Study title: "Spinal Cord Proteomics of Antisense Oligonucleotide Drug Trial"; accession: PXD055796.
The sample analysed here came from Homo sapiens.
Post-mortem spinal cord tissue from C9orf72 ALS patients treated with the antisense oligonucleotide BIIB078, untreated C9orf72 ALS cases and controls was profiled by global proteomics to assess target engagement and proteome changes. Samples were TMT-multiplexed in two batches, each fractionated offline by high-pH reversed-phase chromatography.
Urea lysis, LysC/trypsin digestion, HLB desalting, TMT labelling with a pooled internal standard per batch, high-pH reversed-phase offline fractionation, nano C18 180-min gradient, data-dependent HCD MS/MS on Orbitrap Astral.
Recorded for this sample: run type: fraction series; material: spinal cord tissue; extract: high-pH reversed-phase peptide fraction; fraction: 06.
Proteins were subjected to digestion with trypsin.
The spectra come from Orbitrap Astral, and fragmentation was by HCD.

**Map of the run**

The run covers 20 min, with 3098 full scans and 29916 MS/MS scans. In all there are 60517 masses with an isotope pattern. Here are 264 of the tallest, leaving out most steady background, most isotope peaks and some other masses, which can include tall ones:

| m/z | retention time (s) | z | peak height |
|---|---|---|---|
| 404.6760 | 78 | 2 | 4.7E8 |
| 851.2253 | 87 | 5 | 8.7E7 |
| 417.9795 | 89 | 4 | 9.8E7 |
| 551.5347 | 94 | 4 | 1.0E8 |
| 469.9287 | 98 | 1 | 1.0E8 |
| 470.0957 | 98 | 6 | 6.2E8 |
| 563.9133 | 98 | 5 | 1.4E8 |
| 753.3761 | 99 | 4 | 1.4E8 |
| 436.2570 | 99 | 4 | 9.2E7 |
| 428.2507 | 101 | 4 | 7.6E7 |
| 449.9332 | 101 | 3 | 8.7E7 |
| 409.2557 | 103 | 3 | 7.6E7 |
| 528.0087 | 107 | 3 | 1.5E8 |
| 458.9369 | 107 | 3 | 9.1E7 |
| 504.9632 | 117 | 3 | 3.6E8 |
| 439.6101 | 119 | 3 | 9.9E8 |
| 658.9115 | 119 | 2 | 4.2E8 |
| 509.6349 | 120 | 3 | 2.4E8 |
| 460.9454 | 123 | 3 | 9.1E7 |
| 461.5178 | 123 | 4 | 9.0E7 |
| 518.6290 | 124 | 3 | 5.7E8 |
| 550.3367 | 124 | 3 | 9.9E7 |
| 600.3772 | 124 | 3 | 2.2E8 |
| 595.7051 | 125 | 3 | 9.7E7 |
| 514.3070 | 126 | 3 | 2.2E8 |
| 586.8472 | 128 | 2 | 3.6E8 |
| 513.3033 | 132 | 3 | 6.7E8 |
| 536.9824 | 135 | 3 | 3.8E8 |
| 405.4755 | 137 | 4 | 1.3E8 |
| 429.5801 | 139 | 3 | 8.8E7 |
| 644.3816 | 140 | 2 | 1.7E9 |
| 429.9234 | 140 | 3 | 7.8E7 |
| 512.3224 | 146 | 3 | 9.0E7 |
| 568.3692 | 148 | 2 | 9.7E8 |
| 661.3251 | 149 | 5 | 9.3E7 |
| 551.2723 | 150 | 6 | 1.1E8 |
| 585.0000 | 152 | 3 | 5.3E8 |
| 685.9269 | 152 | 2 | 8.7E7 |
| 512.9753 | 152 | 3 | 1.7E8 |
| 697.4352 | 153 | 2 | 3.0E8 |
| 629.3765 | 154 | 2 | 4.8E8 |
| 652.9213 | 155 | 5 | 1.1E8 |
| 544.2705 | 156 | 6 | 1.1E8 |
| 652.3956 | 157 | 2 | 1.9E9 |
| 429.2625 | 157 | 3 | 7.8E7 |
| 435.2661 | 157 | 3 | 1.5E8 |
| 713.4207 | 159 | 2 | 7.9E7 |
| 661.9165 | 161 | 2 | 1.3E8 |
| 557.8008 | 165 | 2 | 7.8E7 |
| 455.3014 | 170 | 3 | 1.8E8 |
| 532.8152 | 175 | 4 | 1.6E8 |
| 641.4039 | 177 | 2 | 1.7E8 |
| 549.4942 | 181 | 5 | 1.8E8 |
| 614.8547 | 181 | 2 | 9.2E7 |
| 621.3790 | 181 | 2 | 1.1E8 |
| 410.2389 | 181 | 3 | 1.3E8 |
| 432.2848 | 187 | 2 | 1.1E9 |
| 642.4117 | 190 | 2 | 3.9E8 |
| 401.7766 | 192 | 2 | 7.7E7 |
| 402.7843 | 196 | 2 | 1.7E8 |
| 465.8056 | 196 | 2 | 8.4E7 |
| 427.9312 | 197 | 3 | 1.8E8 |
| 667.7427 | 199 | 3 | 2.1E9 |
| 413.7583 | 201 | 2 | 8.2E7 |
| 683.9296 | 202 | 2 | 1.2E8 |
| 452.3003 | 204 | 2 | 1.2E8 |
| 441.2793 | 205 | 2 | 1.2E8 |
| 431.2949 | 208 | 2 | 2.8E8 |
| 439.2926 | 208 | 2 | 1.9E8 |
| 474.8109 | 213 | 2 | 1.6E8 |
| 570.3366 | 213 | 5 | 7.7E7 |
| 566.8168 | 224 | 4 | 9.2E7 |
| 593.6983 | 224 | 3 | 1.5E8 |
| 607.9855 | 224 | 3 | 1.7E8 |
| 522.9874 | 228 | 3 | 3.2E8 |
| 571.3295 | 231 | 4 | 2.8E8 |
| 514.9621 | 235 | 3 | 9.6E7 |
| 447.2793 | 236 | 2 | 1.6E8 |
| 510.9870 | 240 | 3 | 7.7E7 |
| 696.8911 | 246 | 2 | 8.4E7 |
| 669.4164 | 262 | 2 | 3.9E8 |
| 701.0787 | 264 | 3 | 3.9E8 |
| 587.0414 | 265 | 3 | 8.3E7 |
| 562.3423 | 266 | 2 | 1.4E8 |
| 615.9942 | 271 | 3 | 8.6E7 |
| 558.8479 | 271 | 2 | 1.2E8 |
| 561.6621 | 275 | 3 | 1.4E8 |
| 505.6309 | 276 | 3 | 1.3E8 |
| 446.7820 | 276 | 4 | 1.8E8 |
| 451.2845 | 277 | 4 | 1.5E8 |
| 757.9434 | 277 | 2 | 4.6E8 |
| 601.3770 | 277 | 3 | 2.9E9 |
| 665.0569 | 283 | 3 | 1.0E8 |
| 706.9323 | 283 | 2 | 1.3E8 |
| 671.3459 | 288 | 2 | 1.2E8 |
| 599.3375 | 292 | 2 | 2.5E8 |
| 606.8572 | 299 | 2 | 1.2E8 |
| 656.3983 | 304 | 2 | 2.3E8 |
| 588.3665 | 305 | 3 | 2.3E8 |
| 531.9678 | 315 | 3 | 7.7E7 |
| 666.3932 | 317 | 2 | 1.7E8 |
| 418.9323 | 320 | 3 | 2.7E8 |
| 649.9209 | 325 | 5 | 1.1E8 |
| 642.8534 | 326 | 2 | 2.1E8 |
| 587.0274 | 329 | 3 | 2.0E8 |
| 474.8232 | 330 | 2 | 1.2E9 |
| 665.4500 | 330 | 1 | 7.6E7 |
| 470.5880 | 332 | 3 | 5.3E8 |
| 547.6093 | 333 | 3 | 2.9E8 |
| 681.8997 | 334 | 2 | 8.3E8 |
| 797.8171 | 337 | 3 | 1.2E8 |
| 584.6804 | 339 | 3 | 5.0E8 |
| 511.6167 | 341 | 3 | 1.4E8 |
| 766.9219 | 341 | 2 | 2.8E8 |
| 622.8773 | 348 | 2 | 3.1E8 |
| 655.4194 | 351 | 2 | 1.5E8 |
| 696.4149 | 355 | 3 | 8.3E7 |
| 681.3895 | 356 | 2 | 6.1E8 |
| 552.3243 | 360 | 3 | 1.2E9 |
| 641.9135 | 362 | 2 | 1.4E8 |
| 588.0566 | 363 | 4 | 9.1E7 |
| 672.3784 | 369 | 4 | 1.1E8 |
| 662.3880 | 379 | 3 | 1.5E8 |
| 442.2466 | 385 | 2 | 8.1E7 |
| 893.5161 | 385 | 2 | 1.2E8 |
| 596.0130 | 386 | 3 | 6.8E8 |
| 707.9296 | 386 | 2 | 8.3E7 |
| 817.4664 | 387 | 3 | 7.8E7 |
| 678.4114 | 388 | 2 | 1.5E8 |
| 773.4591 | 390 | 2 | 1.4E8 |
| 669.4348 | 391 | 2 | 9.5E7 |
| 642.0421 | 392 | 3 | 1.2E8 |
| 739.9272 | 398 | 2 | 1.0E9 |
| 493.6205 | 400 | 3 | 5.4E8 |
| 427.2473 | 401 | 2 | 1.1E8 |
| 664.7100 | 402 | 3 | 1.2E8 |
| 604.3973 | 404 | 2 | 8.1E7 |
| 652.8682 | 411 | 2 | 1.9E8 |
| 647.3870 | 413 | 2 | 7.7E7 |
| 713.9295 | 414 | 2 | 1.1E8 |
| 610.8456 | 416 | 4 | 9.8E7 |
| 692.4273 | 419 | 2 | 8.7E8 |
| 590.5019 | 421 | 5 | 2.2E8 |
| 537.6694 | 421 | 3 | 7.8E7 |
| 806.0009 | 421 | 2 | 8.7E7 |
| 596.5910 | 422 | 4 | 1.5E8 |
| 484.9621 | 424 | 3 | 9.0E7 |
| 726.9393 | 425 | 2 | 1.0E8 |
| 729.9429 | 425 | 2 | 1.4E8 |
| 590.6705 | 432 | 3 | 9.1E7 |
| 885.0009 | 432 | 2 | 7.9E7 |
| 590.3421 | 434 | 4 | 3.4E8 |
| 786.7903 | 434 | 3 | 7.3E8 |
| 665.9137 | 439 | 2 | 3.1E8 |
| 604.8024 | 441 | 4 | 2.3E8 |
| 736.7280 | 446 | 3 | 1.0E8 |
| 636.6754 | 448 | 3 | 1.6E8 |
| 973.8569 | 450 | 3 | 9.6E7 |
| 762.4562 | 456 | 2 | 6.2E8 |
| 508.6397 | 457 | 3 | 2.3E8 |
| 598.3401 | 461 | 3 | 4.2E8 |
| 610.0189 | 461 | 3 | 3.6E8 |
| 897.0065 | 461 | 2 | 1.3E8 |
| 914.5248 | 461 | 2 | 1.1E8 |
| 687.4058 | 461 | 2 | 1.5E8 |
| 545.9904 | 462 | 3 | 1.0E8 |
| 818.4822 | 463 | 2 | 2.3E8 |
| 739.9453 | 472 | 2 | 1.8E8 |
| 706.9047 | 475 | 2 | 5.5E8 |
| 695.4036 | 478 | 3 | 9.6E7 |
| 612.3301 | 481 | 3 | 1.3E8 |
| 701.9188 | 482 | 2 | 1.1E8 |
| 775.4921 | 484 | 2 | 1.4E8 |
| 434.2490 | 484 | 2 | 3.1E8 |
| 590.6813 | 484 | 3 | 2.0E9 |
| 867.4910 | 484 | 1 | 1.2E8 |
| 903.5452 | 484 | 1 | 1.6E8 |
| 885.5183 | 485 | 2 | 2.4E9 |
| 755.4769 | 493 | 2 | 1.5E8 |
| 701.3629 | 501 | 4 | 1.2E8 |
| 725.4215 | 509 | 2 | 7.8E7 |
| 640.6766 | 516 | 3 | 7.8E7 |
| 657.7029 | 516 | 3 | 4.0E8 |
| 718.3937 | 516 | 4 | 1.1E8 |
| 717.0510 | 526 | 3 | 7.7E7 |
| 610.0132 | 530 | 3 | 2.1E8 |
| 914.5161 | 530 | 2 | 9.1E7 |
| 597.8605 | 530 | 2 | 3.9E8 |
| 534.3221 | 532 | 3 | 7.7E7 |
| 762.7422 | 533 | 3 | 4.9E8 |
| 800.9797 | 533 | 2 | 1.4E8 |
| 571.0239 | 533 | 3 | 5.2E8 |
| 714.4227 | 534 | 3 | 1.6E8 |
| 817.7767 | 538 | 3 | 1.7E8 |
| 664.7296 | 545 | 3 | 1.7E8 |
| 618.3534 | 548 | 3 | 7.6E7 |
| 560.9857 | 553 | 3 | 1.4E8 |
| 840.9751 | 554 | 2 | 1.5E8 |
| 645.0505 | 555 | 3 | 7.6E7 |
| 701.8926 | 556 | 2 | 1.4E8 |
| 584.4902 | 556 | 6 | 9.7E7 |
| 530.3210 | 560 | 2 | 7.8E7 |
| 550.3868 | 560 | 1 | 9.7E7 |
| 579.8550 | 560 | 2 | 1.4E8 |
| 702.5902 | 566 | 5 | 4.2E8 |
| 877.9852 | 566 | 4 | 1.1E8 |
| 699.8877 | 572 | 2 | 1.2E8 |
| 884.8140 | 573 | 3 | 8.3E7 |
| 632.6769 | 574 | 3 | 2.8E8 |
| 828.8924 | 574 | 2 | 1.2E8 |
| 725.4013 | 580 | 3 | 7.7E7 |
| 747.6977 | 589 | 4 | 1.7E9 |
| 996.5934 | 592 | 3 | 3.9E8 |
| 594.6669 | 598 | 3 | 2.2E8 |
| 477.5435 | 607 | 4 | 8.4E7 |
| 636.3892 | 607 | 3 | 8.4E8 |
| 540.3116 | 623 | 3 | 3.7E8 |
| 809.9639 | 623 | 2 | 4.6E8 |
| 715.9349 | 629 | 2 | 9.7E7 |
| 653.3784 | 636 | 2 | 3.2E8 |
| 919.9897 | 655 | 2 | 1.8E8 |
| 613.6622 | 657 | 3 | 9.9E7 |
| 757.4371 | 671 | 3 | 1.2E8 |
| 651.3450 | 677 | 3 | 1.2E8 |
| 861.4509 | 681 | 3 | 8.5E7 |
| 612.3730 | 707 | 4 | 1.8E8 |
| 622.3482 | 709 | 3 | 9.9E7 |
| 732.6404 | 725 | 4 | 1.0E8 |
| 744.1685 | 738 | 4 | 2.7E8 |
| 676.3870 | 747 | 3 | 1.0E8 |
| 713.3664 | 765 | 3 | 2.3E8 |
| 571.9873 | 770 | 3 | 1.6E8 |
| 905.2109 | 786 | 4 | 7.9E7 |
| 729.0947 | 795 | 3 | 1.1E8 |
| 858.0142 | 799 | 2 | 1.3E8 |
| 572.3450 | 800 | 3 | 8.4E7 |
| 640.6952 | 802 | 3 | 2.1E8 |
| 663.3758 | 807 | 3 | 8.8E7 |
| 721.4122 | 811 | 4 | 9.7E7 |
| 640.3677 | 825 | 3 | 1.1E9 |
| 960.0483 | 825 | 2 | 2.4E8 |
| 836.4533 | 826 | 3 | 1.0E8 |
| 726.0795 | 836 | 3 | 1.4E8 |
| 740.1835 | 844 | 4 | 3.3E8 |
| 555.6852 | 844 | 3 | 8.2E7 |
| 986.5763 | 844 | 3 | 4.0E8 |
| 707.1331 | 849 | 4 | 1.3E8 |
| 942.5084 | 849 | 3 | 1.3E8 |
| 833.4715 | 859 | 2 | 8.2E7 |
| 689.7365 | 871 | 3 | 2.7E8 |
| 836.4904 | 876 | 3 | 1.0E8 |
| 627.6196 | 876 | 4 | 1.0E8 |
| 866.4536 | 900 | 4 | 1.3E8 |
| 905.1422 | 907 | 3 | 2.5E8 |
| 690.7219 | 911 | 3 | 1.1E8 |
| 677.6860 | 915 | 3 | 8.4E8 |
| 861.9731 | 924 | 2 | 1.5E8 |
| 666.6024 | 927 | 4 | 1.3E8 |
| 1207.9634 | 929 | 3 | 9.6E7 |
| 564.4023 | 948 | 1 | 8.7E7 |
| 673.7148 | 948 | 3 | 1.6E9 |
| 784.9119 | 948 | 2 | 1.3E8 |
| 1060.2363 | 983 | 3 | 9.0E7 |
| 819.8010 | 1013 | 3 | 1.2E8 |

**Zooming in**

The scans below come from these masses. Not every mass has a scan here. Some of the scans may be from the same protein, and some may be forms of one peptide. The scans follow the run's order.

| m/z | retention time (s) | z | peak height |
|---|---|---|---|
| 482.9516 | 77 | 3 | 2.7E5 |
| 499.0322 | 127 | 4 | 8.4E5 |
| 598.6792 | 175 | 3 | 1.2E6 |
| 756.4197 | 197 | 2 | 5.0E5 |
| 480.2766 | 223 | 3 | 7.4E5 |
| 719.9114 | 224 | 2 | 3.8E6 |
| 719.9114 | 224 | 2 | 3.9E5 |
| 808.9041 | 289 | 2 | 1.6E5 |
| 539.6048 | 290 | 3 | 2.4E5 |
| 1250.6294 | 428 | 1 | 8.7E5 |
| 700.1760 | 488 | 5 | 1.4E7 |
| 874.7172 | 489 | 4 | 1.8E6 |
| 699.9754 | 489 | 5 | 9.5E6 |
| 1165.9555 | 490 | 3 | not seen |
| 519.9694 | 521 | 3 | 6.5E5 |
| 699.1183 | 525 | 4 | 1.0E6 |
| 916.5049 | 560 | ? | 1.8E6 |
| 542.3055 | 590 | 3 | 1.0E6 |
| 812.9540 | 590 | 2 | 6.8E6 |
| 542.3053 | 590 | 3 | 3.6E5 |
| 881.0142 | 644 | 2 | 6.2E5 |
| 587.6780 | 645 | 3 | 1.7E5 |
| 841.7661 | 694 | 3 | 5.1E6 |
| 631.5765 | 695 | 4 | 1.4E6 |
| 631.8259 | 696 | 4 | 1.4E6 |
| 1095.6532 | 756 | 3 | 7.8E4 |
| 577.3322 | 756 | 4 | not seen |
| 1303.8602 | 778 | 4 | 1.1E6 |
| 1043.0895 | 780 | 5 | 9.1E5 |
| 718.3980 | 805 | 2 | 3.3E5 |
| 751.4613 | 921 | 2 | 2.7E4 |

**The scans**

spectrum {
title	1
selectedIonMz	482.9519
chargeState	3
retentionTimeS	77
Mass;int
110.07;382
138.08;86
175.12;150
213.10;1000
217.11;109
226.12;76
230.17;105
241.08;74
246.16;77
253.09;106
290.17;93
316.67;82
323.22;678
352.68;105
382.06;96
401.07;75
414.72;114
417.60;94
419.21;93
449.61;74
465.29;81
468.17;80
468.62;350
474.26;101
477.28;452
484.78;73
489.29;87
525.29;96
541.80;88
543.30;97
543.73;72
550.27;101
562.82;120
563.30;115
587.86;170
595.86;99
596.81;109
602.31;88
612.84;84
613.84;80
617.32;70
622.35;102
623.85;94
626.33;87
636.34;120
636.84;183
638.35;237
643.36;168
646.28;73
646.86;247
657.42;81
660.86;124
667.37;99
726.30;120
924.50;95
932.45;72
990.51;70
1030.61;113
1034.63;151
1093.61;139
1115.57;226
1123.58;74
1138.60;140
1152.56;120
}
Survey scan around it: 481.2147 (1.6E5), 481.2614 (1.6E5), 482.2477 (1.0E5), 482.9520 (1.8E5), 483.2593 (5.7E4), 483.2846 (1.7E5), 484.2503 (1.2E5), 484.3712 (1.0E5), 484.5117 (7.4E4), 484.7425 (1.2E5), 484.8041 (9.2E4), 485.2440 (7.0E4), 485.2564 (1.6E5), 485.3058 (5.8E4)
Candidate peptides: no peptide assigned

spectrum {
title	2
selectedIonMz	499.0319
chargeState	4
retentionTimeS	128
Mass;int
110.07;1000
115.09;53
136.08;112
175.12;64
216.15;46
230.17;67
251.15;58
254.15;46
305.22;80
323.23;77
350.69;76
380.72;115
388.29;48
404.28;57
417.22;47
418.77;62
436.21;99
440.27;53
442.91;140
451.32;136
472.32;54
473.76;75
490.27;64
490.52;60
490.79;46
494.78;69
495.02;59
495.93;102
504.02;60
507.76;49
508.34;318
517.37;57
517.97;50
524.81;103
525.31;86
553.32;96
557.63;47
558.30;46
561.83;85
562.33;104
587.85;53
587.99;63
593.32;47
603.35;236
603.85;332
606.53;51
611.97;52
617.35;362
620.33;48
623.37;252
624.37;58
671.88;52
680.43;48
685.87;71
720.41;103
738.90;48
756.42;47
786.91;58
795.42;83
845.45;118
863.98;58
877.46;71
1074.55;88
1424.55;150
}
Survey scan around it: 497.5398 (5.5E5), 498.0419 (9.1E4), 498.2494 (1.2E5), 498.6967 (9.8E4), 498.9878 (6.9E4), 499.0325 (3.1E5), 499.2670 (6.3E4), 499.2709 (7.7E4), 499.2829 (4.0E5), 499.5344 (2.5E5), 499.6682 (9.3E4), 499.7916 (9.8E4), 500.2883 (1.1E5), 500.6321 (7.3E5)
Candidate peptides: {"[TMTpro]-VLYRPDGQHDGK[TMTpro]": "99%"}
From: Contactin-1 (CNTN1, Q12860)
Assigned peaks: 110.07: immonium H, 136.08: immonium Y, 254.15: y4^3, 380.72: y4^2, 404.28: b1, 417.22: YRP internal, 418.77: b4^2, 451.32: y1, 494.78: p-NH3^4, 495.93: b10^3, 508.34: y2, 517.37: b2, 524.81: b6^2, 553.32: b7^2, 617.35: b8^2, 623.37: y3, 680.43: b3, 685.87: b9^2, 786.91: y11-NH3^2, 795.42: y11^2

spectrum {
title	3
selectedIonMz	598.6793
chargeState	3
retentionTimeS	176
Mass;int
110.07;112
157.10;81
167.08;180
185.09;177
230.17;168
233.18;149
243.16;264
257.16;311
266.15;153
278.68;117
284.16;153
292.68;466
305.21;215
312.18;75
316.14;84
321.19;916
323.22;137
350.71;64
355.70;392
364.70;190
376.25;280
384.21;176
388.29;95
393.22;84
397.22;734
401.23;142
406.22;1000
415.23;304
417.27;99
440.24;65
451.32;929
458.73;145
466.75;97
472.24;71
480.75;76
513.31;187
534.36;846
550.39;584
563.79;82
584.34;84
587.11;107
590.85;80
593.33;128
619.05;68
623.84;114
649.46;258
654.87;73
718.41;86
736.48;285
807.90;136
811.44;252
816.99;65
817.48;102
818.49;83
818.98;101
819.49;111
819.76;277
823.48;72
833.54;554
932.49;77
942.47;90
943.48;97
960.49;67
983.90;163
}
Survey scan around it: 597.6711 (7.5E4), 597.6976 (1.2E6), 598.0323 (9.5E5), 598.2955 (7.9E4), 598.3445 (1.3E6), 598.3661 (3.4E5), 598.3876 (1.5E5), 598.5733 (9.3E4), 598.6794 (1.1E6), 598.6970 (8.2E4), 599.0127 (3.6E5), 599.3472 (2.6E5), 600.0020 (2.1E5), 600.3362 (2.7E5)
Candidate peptides: {"[TMTpro]-AHAGSTMPSVVK[TMTpro] selected as M+1": "99%"}
From: von Willebrand factor A domain-containing protein 5A (VWA5A, O00534)
Assigned peaks: 110.07: immonium H, 157.10: PS-CO internal, 167.08: PS-H2O internal, 185.09: PS internal, 257.16: b2^2, 266.15: PSV-H2O internal, 284.16: PSV internal, 292.68: b3^2, 305.21: intact tag, 312.18: b4-H2O^2, 321.19: b4^2, 355.70: b5-H2O^2, 364.70: b5^2, 376.25: b1, 406.22: b6-H2O^2, 415.23: b6^2, 417.27: y5^2, 451.32: y1, 480.75: b7^2, 513.31: b2, 550.39: y2, 563.79: b9-H2O^2, 584.34: b3, 649.46: y3, 736.48: y4, 811.44: b6-H2O, 833.54: y5, 932.49: a7, 942.47: b7-H2O, 943.48: b7-H2O+i, 960.49: b7

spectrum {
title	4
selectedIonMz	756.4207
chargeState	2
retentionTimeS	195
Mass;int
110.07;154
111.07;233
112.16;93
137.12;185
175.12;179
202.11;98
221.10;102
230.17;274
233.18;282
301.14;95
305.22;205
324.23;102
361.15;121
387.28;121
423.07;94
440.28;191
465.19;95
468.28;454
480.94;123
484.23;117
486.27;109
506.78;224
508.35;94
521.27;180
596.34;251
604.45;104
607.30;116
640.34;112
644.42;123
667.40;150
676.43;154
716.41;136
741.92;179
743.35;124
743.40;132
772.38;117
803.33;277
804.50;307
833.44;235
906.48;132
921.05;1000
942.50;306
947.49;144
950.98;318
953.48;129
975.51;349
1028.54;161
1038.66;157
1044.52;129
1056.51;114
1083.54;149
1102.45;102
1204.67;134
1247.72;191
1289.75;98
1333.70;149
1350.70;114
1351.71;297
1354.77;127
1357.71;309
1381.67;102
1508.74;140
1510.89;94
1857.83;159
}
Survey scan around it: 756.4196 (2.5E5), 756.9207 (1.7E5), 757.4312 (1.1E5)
Candidate peptides: {"[TMTpro]-YQFSGSSK[TMTpro]": "85%"}
From: von Willebrand factor A domain-containing protein 5A (VWA5A, O00534)
Assigned peaks: 440.28: a1, 468.28: b1, 596.34: b2, 743.40: b3

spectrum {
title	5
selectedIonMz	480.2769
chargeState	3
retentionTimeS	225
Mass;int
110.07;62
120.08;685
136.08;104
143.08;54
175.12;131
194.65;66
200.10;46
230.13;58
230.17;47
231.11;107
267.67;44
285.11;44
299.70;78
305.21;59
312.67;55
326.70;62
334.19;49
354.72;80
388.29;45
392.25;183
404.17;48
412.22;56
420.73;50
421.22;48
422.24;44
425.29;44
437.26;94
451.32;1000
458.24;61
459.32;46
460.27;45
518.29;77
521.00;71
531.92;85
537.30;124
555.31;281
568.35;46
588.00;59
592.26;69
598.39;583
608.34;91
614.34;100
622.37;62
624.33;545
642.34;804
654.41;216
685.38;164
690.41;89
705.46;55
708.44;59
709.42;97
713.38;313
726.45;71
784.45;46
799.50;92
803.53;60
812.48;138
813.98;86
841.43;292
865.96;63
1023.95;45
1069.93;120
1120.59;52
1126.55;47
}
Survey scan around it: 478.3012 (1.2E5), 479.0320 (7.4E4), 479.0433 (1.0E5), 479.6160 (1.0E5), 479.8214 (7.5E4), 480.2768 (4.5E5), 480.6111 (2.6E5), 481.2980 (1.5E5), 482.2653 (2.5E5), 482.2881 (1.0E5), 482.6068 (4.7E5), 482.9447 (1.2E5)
Candidate peptides: {"[TMTpro]-SYSAQFK[TMTpro]": "99%"}
From: Microtubule-associated protein 6 (MAP6, Q96JE9)
Assigned peaks: 120.08: immonium F, 136.08: immonium Y, 200.10: AQ internal, 299.70: y2^2, 305.21: intact tag, 392.25: b1, 451.32: y1, 537.30: b2-H2O, 555.31: b2, 598.39: y2, 614.34: a3, 624.33: b3-H2O, 642.34: b3, 685.38: a4, 708.44: y3-H2O, 709.42: y3-NH3, 713.38: b4, 726.45: y3, 841.43: b5

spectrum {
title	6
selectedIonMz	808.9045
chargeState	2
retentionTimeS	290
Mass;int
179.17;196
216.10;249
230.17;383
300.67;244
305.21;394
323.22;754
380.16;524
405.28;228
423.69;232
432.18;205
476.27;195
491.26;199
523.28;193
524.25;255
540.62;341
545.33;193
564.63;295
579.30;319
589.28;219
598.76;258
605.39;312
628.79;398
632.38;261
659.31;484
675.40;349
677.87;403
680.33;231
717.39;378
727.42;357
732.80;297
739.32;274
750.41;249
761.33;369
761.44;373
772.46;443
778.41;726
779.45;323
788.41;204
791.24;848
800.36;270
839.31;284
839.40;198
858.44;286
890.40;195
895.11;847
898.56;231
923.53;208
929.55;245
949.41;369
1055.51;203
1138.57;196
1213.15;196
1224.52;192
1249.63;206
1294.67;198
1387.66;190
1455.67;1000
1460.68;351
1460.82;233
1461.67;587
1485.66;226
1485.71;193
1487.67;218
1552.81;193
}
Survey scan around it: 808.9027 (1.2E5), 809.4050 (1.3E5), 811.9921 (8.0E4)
Candidate peptides: {"[TMTpro]-FYYYNASTQR": "90%"}
From: Rho GTPase-activating protein 39 (ARHGAP39, Q9C0H5)
Assigned peaks: 305.21: intact tag, 491.26: y4, 659.31: y6-NH3, 750.41: a3, 778.41: b3, 839.40: y7, 1055.51: b5

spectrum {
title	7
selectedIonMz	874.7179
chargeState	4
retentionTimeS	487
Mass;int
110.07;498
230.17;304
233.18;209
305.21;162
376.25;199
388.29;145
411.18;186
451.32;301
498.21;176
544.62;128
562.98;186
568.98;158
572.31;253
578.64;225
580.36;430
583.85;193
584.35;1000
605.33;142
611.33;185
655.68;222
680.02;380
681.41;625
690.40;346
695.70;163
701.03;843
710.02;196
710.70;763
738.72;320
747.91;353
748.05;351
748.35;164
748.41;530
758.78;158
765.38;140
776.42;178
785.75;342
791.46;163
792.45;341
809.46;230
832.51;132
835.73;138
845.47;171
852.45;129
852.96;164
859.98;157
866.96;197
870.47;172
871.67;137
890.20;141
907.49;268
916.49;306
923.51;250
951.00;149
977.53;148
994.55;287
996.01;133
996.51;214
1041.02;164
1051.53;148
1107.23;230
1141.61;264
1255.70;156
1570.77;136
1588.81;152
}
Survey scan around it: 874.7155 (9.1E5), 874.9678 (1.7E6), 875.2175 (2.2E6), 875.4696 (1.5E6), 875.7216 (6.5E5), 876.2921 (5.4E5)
Candidate peptides: {"[TMTpro]-AIMK[TMTpro]DPDDHTVC[Carbamidomethyl]HLLFANQTEK[TMTpro]": "99%"}
From: NADH-cytochrome b5 reductase 3 (CYB5R3, P00387)
Assigned peaks: 110.07: immonium H, 305.21: intact tag, 376.25: b1, 411.18: C[Carbamidomethyl]HL internal, 451.32: y1, 498.21: HTVC[Carbamidomethyl] internal, 544.62: b9^3, 580.36: y2, 584.35: b5^2, 611.33: b11^3, 681.41: y3, 690.40: b7^2, 747.91: b8^2, 748.05: b14^3, 748.41: b8^2+i, 776.42: MK[TMTpro]DP internal, 785.75: b15^3, 791.46: y4-H2O, 792.45: y4-NH3, 809.46: y4, 866.96: b10^2, 870.47: p-NH3^4, 907.49: b11-H2O^2, 916.49: b11^2, 923.51: y5, 977.53: y6-NH3, 994.55: y6, 996.51: b12^2, 1141.61: y7

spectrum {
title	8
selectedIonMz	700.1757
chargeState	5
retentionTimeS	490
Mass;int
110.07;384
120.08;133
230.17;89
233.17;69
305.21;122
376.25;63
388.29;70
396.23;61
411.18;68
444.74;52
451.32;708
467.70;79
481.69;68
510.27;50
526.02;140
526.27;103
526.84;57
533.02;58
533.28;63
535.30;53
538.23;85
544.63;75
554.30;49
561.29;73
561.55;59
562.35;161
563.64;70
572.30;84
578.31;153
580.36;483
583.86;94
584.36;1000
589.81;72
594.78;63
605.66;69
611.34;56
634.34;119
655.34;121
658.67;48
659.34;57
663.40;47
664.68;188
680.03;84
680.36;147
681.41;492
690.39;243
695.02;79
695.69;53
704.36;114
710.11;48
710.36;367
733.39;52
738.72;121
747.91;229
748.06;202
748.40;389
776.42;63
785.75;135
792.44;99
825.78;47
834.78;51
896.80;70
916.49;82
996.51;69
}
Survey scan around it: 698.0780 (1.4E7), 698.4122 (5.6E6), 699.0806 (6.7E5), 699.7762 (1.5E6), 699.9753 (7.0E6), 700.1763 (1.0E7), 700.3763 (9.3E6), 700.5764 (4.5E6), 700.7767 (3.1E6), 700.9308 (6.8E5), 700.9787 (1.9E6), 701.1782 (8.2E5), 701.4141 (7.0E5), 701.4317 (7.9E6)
Candidate peptides: {"[TMTpro]-AIMK[TMTpro]DPDDHTVC[Carbamidomethyl]HLLFANQTEK[TMTpro] selected as M+1": "99%"}
From: NADH-cytochrome b5 reductase 3 (CYB5R3, P00387)
Assigned peaks: 110.07: immonium H, 120.08: immonium F, 305.21: intact tag, 376.25: b1, 396.23: y4-H2O^2, 411.18: C[Carbamidomethyl]HL internal, 451.32: y1, 526.84: b4^2, 544.63: b9^3, 562.35: y2-H2O, 578.31: b10^3, 580.36: y2, 584.36: b5^2, 663.40: y3-H2O, 664.68: b12^3, 681.41: y3, 690.39: b7^2, 710.36: b13^3, 747.91: b8^2, 748.06: b14^3, 748.40: b14^3+i, 785.75: b15^3, 792.44: y4-NH3, 834.78: b16^3, 916.49: b11^2, 996.51: b12^2

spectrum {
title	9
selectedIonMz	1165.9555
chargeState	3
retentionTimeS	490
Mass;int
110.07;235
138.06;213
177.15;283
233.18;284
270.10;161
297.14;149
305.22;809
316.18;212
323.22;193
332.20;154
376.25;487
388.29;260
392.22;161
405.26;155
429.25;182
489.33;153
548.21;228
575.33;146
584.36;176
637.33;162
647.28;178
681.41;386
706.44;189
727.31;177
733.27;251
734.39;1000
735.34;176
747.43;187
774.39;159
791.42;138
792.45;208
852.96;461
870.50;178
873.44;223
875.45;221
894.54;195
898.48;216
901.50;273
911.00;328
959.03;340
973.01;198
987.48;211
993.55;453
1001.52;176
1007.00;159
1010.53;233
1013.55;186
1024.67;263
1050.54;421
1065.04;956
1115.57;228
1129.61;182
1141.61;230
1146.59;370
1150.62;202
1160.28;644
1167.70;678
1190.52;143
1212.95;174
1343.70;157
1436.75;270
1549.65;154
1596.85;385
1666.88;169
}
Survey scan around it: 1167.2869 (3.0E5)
Same neutral mass as scan 7, at another charge and at about the same time. Shared peaks include scan 7's b1, b5^2, y3 and y7.
Candidate peptides: {"[TMTpro]-AIMK[TMTpro]DPDDHTVC[Carbamidomethyl]HLLFANQTEK[TMTpro]": "90%"}
From: NADH-cytochrome b5 reductase 3 (CYB5R3, P00387)
Assigned peaks: 110.07: immonium H, 332.20: y3-H2O^2, 376.25: b1, 489.33: b2, 584.36: b5^2, 681.41: y3, 792.45: y4-NH3, 1001.52: y14^2, 1065.04: b13^2, 1141.61: y7, 1160.28: p-NH3^3, 1167.70: b5

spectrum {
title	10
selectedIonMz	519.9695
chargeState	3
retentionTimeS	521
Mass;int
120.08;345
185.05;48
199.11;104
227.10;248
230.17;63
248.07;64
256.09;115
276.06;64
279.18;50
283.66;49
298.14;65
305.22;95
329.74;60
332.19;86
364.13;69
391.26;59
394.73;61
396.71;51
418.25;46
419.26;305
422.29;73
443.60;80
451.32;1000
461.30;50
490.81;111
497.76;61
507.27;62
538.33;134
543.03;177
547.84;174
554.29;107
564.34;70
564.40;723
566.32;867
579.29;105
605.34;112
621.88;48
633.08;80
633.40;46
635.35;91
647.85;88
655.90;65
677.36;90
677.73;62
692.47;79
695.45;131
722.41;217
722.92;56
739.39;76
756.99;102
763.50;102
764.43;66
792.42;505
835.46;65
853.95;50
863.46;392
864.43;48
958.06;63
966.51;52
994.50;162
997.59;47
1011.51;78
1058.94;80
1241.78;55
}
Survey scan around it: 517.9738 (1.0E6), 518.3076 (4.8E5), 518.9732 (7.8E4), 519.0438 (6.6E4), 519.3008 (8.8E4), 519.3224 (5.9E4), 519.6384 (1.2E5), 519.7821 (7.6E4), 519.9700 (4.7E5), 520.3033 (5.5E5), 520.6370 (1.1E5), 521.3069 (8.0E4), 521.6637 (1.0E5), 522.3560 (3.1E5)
Candidate peptides: {"[TMTpro]-NFPEAMLK[TMTpro]": "99%"}
From: ATP-binding cassette sub-family A member 2 (ABCA2, Q9BZC7)
Assigned peaks: 120.08: immonium F, 199.11: PE-CO internal, 227.10: PE internal, 298.14: PEA internal, 305.22: intact tag, 391.26: a1, 419.26: b1, 451.32: y1, 538.33: a2, 564.40: y2, 566.32: b2, 695.45: y3, 764.43: a4, 792.42: b4, 835.46: a5, 863.46: b5, 966.51: a6, 994.50: b6

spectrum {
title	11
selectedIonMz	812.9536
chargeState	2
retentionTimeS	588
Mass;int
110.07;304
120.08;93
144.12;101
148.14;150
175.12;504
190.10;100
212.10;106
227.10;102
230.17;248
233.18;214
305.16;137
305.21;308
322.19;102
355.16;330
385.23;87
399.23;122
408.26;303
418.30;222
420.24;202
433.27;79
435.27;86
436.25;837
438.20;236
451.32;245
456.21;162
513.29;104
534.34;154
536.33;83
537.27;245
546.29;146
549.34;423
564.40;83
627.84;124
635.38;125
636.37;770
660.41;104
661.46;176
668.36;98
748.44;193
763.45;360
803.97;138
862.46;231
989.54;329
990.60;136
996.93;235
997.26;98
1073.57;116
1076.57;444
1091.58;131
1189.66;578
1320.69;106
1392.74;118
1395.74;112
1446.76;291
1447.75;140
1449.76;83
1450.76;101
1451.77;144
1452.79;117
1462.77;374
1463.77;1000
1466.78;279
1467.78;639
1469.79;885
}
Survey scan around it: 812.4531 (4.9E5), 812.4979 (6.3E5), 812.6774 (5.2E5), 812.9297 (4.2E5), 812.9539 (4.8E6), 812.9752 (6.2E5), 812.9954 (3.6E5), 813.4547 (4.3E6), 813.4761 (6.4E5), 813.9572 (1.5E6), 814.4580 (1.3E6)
Candidate peptides: {"[TMTpro]-MLSPEQTVIFR": "99%"}
From: von Willebrand factor A domain-containing protein 5A (VWA5A, O00534)
Assigned peaks: 120.08: immonium F, 175.12: y1, 305.16: y2-NH3, 305.21: intact tag, 322.19: y2, 355.16: PEQ internal, 408.26: a1, 435.27: y3, 436.25: b1, 456.21: PEQT internal, 534.34: y4, 549.34: b2, 635.38: y5, 636.37: b3, 668.36: PEQTVI internal, 763.45: y6, 862.46: b5, 989.54: y8, 1073.57: b7-H2O, 1076.57: y9, 1091.58: b7, 1189.66: y10

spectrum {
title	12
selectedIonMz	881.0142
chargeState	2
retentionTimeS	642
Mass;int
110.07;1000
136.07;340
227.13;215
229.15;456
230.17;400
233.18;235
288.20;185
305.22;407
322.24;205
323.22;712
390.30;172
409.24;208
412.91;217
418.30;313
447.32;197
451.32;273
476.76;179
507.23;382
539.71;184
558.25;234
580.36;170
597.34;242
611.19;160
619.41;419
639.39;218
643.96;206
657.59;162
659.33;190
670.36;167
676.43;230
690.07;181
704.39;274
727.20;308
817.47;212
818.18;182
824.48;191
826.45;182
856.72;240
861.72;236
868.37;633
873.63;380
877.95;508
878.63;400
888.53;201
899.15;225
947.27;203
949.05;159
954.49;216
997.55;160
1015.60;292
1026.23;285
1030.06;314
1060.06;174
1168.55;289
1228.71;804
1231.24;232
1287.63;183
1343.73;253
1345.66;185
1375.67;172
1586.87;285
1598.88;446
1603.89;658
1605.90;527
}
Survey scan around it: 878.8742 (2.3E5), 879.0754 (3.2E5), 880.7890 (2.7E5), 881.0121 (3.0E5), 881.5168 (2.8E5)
Candidate peptides: {"[TMTpro]-IDGNLVVRPYTPI": "98%"}
From: NADH-cytochrome b5 reductase 3 (CYB5R3, P00387)
Assigned peaks: 136.07: immonium Y, 229.15: y2, 305.22: intact tag, 390.30: a1, 418.30: b1, 704.39: b4, 817.47: b5, 1015.60: b7, 1228.71: y11, 1343.73: y12

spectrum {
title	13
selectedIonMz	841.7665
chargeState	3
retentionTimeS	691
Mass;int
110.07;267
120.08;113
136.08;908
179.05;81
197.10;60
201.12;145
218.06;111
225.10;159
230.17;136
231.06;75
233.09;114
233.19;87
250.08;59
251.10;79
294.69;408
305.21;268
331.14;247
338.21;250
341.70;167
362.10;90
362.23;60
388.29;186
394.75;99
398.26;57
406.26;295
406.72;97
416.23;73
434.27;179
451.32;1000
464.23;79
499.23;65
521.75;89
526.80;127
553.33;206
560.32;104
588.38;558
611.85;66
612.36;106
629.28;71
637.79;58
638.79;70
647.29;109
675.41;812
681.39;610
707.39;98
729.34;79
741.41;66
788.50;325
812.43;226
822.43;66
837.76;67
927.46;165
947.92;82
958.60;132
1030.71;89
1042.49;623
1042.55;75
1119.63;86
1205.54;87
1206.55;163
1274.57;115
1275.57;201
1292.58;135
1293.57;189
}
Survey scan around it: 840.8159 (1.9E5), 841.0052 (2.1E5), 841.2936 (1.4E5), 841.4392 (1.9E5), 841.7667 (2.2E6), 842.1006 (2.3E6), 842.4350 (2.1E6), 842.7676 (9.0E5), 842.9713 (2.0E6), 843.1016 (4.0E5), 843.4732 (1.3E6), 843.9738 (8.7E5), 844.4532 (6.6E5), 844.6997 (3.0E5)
Candidate peptides: {"[TMTpro]-TFQMDDYSLC[Carbamidomethyl]GLISHK[TMTpro]": "99%"}
From: von Willebrand factor A domain-containing protein 5A (VWA5A, O00534)
Assigned peaks: 110.07: immonium H, 120.08: immonium F, 136.08: immonium Y, 197.10: SH-CO internal, 201.12: SL internal, 218.06: C[Carbamidomethyl]G internal, 225.10: SH internal, 231.06: DD internal, 233.09: YS-H2O internal, 251.10: YS internal, 294.69: y2^2, 305.21: intact tag, 331.14: LC[Carbamidomethyl]G internal, 338.21: y3^2, 362.10: MDD internal, 394.75: y4^2, 406.26: b1, 451.32: y1, 553.33: b2, 588.38: y2, 675.41: y3, 681.39: b3, 741.41: y10^2, 788.50: y4, 812.43: b4, 927.46: b5, 958.60: y6, 1042.49: b6, 1205.54: b7, 1274.57: b8-H2O, 1292.58: b8, 1293.57: b8+i

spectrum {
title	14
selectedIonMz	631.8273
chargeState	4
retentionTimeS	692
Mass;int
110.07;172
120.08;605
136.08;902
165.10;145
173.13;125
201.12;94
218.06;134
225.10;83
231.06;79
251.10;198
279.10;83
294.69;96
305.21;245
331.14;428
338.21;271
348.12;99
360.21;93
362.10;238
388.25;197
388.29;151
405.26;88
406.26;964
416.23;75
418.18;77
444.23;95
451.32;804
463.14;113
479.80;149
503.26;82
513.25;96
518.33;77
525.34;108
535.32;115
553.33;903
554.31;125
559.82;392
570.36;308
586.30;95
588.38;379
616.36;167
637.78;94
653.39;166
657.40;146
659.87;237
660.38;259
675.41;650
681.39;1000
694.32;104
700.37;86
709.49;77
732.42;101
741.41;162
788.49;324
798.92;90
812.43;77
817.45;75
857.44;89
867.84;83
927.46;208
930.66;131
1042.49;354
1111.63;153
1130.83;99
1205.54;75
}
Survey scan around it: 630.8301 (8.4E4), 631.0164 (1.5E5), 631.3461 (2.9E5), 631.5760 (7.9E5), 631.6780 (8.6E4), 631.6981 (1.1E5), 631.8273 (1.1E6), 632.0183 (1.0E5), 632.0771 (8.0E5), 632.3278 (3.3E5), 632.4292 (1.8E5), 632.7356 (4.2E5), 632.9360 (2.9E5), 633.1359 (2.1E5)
Candidate peptides: {"[TMTpro]-TFQMDDYSLC[Carbamidomethyl]GLISHK[TMTpro] selected as M+1": "99%"}
From: von Willebrand factor A domain-containing protein 5A (VWA5A, O00534)
Assigned peaks: 110.07: immonium H, 120.08: immonium F, 136.08: immonium Y, 173.13: SL-CO internal, 201.12: SL internal, 218.06: C[Carbamidomethyl]G internal, 225.10: SH internal, 231.06: DD internal, 251.10: YS internal, 279.10: DY internal, 294.69: y2^2, 305.21: intact tag, 331.14: LC[Carbamidomethyl]G internal, 338.21: y3^2, 362.10: MDD internal, 406.26: b1, 418.18: SLC[Carbamidomethyl]G internal, 444.23: LC[Carbamidomethyl]GL internal, 451.32: y1, 479.80: y6^2, 525.34: a2, 535.32: b2-H2O, 553.33: b2, 559.82: y7^2, 588.38: y2, 616.36: y8^2, 653.39: a3, 657.40: y3-H2O, 659.87: y9^2, 660.38: y9^2+i, 675.41: y3, 681.39: b3, 741.41: y10^2, 788.49: y4, 798.92: y11^2, 812.43: b4, 927.46: b5, 1042.49: b6, 1205.54: b7

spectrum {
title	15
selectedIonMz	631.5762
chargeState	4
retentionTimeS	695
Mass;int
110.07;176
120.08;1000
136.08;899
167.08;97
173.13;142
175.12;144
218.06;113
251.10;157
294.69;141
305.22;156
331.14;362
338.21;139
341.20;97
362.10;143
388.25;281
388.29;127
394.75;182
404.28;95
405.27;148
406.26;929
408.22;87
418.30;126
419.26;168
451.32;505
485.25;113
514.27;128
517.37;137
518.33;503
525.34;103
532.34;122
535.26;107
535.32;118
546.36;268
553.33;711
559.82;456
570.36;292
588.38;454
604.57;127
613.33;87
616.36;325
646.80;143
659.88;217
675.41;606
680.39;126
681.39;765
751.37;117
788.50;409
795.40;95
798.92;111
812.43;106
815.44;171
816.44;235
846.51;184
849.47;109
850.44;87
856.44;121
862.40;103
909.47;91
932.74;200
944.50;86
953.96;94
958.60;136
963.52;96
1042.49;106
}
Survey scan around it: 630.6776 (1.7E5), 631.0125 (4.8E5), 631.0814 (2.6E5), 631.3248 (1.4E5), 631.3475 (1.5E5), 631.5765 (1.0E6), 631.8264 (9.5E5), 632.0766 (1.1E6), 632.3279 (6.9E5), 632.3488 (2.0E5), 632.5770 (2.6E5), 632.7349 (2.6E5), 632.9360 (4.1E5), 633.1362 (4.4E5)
The same neutral mass as scan 13, at another charge and at about the same time. Recurring here: that scan's y1, y2, y2^2, y3, y3^2, y4, y4^2 and y6.
Candidate peptides: {"[TMTpro]-TFQMDDYSLC[Carbamidomethyl]GLISHK[TMTpro]": "99%"}
From: von Willebrand factor A domain-containing protein 5A (VWA5A, O00534)
Assigned peaks: 110.07: immonium H, 120.08: immonium F, 136.08: immonium Y, 218.06: C[Carbamidomethyl]G internal, 251.10: YS internal, 294.69: y2^2, 305.22: intact tag, 331.14: LC[Carbamidomethyl]G internal, 338.21: y3^2, 362.10: MDD internal, 394.75: y4^2, 406.26: b1, 451.32: y1, 525.34: a2, 535.32: b2-H2O, 553.33: b2, 559.82: y7^2, 588.38: y2, 616.36: y8^2, 659.88: y9^2, 675.41: y3, 681.39: b3, 788.50: y4, 795.40: b4-NH3, 798.92: y11^2, 812.43: b4, 856.44: y12^2, 958.60: y6, 1042.49: b6

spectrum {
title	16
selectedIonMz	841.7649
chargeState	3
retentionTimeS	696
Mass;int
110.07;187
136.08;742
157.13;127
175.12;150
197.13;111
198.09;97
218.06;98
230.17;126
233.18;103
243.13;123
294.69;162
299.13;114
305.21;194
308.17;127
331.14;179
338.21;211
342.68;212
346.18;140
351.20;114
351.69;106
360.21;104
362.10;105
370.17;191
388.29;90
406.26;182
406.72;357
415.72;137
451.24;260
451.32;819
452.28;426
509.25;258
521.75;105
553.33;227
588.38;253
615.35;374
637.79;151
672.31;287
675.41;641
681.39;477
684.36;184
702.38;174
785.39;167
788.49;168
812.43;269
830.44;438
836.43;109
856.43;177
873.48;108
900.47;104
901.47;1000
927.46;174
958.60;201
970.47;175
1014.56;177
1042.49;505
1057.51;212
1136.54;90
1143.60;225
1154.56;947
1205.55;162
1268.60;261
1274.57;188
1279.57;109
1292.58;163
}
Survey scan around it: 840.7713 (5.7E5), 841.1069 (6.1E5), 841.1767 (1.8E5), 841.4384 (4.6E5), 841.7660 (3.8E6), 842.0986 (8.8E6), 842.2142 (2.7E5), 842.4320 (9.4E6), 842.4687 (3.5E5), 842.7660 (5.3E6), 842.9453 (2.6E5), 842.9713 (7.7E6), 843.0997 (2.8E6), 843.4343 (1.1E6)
Same neutral mass as scan 15, in a different charge state and at about the same time. Shared peaks include scan 15's y1, y2, y2^2, y3, y3^2, y4, y6 and y12^2.
Candidate peptides: {"[TMTpro]-TFQMDDYSLC[Carbamidomethyl]GLISHK[TMTpro]": "99%"}
From: von Willebrand factor A domain-containing protein 5A (VWA5A, O00534)
Assigned peaks: 110.07: immonium H, 136.08: immonium Y, 294.69: y2^2, 305.21: intact tag, 331.14: LC[Carbamidomethyl]G internal, 338.21: y3^2, 362.10: MDD internal, 406.26: b1, 451.32: y1, 553.33: b2, 588.38: y2, 675.41: y3, 681.39: b3, 788.49: y4, 812.43: b4, 856.43: y12^2, 927.46: b5, 958.60: y6, 1042.49: b6, 1205.55: b7, 1274.57: b8-H2O, 1292.58: b8

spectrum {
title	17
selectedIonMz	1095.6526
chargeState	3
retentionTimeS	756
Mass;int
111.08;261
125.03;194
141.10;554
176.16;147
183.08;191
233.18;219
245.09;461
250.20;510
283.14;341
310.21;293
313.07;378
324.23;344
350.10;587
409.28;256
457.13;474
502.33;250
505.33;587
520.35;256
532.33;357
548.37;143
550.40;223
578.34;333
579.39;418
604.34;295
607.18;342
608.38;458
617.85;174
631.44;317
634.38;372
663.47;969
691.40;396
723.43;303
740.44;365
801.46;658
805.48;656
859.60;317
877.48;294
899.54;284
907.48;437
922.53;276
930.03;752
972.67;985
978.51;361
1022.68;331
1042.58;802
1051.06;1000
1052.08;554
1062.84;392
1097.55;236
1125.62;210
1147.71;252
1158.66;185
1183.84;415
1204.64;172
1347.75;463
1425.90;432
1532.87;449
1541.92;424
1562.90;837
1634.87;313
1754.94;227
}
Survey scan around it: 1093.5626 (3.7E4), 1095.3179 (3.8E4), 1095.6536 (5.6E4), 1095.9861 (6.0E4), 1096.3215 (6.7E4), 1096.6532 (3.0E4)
Candidate peptides: {"[TMTpro]-NQGPVVPESVK[TMTpro]N[Deamidated]QDPILPVLVK[TMTpro] selected as M+1": "50%"}
From: Microtubule-associated protein 6 (MAP6, Q96JE9), if the peptide is right
Assigned peaks: 283.14: QGP internal, 310.21: LPV internal, 324.23: PIL internal, 409.28: PVLV internal, 604.34: b3, 663.47: y3, 859.60: y5, 899.54: b6, 930.03: b12^2, 972.67: y6, 1042.58: b14-H2O^2, 1125.62: b8, 1425.90: y10

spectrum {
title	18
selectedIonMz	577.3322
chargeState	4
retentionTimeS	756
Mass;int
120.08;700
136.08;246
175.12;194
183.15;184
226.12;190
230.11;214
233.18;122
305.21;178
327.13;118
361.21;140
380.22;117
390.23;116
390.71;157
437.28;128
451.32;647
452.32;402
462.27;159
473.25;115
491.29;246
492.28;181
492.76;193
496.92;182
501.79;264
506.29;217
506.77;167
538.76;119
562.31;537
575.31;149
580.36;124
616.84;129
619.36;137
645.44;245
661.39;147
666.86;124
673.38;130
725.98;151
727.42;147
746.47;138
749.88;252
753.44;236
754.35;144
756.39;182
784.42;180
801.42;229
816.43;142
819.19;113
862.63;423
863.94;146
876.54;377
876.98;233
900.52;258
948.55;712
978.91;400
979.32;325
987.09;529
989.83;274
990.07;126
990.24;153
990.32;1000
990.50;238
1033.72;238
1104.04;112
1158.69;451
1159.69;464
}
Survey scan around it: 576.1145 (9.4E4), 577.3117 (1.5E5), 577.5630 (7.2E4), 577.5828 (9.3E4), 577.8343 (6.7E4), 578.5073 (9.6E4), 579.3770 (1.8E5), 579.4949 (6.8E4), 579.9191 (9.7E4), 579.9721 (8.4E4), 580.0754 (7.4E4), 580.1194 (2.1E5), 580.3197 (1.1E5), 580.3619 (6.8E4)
Candidate peptides: {"[TMTpro]-GEAVGSITQPLPSSYLIIR selected as M+1": "60%"}
From: Oxysterol-binding protein-related protein 8 (OSBPL8, Q9BZF1), if the peptide is right
Assigned peaks: 136.08: immonium Y, 175.12: y1, 305.21: intact tag, 491.29: b2, 562.31: b3, 661.39: b4, 746.47: y6-H2O, 900.52: b7-H2O, 948.55: y8, 1158.69: y10, 1159.69: y10+i

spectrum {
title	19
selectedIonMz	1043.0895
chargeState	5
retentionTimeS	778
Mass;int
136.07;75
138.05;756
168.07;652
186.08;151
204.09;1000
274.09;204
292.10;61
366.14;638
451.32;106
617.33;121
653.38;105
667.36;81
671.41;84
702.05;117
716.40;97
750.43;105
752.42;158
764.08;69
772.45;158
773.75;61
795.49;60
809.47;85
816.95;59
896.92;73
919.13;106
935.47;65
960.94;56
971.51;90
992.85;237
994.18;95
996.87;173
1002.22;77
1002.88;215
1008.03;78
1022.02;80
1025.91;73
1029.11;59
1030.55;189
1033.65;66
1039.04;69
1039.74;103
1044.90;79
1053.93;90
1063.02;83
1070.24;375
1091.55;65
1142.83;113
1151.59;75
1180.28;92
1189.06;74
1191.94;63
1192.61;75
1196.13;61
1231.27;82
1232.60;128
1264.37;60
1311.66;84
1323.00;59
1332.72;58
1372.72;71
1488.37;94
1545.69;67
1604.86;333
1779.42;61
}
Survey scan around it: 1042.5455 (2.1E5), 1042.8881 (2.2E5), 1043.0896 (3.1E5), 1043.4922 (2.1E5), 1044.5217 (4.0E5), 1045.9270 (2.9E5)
Candidate peptides: not identified

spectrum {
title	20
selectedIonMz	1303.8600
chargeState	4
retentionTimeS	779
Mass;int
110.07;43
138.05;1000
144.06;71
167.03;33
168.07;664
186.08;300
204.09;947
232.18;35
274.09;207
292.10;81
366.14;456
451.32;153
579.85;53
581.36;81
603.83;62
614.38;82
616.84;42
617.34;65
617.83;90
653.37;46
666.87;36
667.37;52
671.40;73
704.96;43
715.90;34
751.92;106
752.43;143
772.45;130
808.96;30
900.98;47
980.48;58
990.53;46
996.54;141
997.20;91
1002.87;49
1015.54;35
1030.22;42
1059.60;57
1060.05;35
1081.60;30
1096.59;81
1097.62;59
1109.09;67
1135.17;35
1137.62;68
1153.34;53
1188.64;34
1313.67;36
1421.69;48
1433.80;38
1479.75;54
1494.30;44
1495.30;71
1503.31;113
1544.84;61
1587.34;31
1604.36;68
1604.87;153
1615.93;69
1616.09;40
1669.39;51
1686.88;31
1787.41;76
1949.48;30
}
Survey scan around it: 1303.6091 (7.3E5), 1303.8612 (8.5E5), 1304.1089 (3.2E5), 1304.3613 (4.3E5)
Candidate peptides: no reliable match

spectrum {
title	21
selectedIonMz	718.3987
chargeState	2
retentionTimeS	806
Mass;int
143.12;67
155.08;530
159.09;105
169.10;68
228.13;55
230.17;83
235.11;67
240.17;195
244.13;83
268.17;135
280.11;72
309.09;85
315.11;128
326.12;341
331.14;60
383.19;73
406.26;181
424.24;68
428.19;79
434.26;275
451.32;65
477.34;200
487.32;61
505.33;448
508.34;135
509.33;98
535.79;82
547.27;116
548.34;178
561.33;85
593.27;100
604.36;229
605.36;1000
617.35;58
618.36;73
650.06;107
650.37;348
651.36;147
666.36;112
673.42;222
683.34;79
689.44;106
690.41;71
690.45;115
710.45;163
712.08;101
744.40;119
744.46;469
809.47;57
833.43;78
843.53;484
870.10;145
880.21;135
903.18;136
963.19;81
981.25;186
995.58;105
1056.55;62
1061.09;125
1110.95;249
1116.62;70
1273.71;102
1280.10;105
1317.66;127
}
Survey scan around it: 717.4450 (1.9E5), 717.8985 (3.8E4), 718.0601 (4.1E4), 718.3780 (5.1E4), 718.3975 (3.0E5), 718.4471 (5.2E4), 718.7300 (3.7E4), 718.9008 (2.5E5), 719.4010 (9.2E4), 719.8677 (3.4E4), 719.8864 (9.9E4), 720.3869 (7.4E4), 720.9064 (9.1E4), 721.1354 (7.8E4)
Candidate peptides: {"[TMTpro]-TVPAAVPGIC[Carbamidomethyl]F": "99%"}
From: Fructose-bisphosphate aldolase B (ALDOB, P05062)
Assigned peaks: 268.17: VPA internal, 326.12: y2, 331.14: GIC[Carbamidomethyl] internal, 406.26: b1, 428.19: PGIC[Carbamidomethyl] internal, 477.34: a2, 487.32: b2-H2O, 505.33: b2, 593.27: y5, 673.42: b4, 744.46: b5, 843.53: b6

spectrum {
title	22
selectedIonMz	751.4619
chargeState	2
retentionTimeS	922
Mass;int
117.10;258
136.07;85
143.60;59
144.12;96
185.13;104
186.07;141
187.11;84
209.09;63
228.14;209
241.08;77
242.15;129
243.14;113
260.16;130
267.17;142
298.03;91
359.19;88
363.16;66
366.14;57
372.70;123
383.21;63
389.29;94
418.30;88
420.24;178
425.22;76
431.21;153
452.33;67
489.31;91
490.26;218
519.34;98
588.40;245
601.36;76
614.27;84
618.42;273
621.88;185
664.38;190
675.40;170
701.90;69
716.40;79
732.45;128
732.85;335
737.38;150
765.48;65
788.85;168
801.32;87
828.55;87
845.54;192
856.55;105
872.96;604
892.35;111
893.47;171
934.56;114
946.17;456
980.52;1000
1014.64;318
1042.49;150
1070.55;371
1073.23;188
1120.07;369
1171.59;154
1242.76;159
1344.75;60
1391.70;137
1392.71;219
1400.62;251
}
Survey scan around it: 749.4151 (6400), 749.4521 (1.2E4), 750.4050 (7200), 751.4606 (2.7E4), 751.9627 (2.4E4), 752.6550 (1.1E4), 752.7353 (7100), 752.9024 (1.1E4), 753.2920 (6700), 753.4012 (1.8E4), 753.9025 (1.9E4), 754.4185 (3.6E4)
Candidate peptides: {"[TMTpro]-ITVPLVSEVQI": "65%"}
From: Extended synaptotagmin-2 (ESYT2, A0FGR8), if the peptide is right
Assigned peaks: 242.15: y2-H2O, 243.14: y2-NH3, 260.16: y2, 418.30: b1, 519.34: b2, 618.42: b3, 828.55: b5, 1014.64: b7, 1242.76: b9

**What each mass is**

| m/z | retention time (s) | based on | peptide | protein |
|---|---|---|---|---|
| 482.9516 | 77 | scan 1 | unlabelled | - |
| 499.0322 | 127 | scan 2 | [TMTpro]-VLYRPDGQHDGK[TMTpro] | CNTN1 |
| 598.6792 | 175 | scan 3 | [TMTpro]-AHAGSTMPSVVK[TMTpro] selected as M+1 | VWA5A |
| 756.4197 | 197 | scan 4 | [TMTpro]-YQFSGSSK[TMTpro] | VWA5A |
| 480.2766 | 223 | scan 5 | [TMTpro]-SYSAQFK[TMTpro] | MAP6 |
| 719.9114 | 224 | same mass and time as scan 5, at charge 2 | [TMTpro]-SYSAQFK[TMTpro] | MAP6 |
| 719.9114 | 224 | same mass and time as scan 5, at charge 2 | [TMTpro]-SYSAQFK[TMTpro] | MAP6 |
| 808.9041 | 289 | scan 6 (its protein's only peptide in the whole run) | [TMTpro]-FYYYNASTQR | ARHGAP39 (rests on one peptide) |
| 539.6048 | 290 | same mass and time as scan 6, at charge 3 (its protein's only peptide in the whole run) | [TMTpro]-FYYYNASTQR | ARHGAP39 (rests on one peptide) |
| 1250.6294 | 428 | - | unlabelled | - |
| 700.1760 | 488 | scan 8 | [TMTpro]-AIMK[TMTpro]DPDDHTVC[Carbamidomethyl]HLLFANQTEK[TMTpro] selected as M+1 | CYB5R3 |
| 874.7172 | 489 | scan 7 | [TMTpro]-AIMK[TMTpro]DPDDHTVC[Carbamidomethyl]HLLFANQTEK[TMTpro] | CYB5R3 |
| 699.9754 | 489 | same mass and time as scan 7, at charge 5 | [TMTpro]-AIMK[TMTpro]DPDDHTVC[Carbamidomethyl]HLLFANQTEK[TMTpro] | CYB5R3 |
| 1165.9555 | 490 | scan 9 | [TMTpro]-AIMK[TMTpro]DPDDHTVC[Carbamidomethyl]HLLFANQTEK[TMTpro] | CYB5R3 |
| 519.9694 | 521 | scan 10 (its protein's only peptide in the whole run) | [TMTpro]-NFPEAMLK[TMTpro] | ABCA2 (rests on one peptide) |
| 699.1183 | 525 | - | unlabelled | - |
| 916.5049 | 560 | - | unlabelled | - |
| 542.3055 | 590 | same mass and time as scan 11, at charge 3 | [TMTpro]-MLSPEQTVIFR | VWA5A |
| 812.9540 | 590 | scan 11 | [TMTpro]-MLSPEQTVIFR | VWA5A |
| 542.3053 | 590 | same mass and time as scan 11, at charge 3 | [TMTpro]-MLSPEQTVIFR | VWA5A |
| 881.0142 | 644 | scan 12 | [TMTpro]-IDGNLVVRPYTPI | CYB5R3 |
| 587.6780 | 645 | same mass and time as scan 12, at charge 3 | [TMTpro]-IDGNLVVRPYTPI | CYB5R3 |
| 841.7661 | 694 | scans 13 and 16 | [TMTpro]-TFQMDDYSLC[Carbamidomethyl]GLISHK[TMTpro] | VWA5A |
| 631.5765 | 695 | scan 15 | [TMTpro]-TFQMDDYSLC[Carbamidomethyl]GLISHK[TMTpro] | VWA5A |
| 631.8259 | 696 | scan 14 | [TMTpro]-TFQMDDYSLC[Carbamidomethyl]GLISHK[TMTpro] selected as M+1 | VWA5A |
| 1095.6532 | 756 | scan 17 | [TMTpro]-NQGPVVPESVK[TMTpro]N[Deamidated]QDPILPVLVK[TMTpro] selected as M+1 (only a guess) | MAP6, if the peptide is right |
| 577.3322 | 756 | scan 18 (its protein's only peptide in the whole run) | [TMTpro]-GEAVGSITQPLPSSYLIIR selected as M+1 (uncertain) | OSBPL8, if the peptide is right (rests on one peptide) |
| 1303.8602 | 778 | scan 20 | unlabelled | - |
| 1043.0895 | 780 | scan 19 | unlabelled | - |
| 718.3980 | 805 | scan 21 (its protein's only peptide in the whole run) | [TMTpro]-TVPAAVPGIC[Carbamidomethyl]F | ALDOB (rests on one peptide) |
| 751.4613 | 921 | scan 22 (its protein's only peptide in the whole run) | [TMTpro]-ITVPLVSEVQI (uncertain) | ESYT2, if the peptide is right (rests on one peptide) |

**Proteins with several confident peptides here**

- Scans 3, 4, 11, 13, 14, 15 and 16: 4 peptides of von Willebrand factor A domain-containing protein 5A (VWA5A, O00534). These scans cover residues 153-160, 483-493, 654-669 and 758-769 of its 786 residues.
- Scans 7, 8, 9 and 12: 2 peptides of NADH-cytochrome b5 reductase 3 (CYB5R3, P00387). These scans cover residues 85-97 and 193-214 of its 301 residues.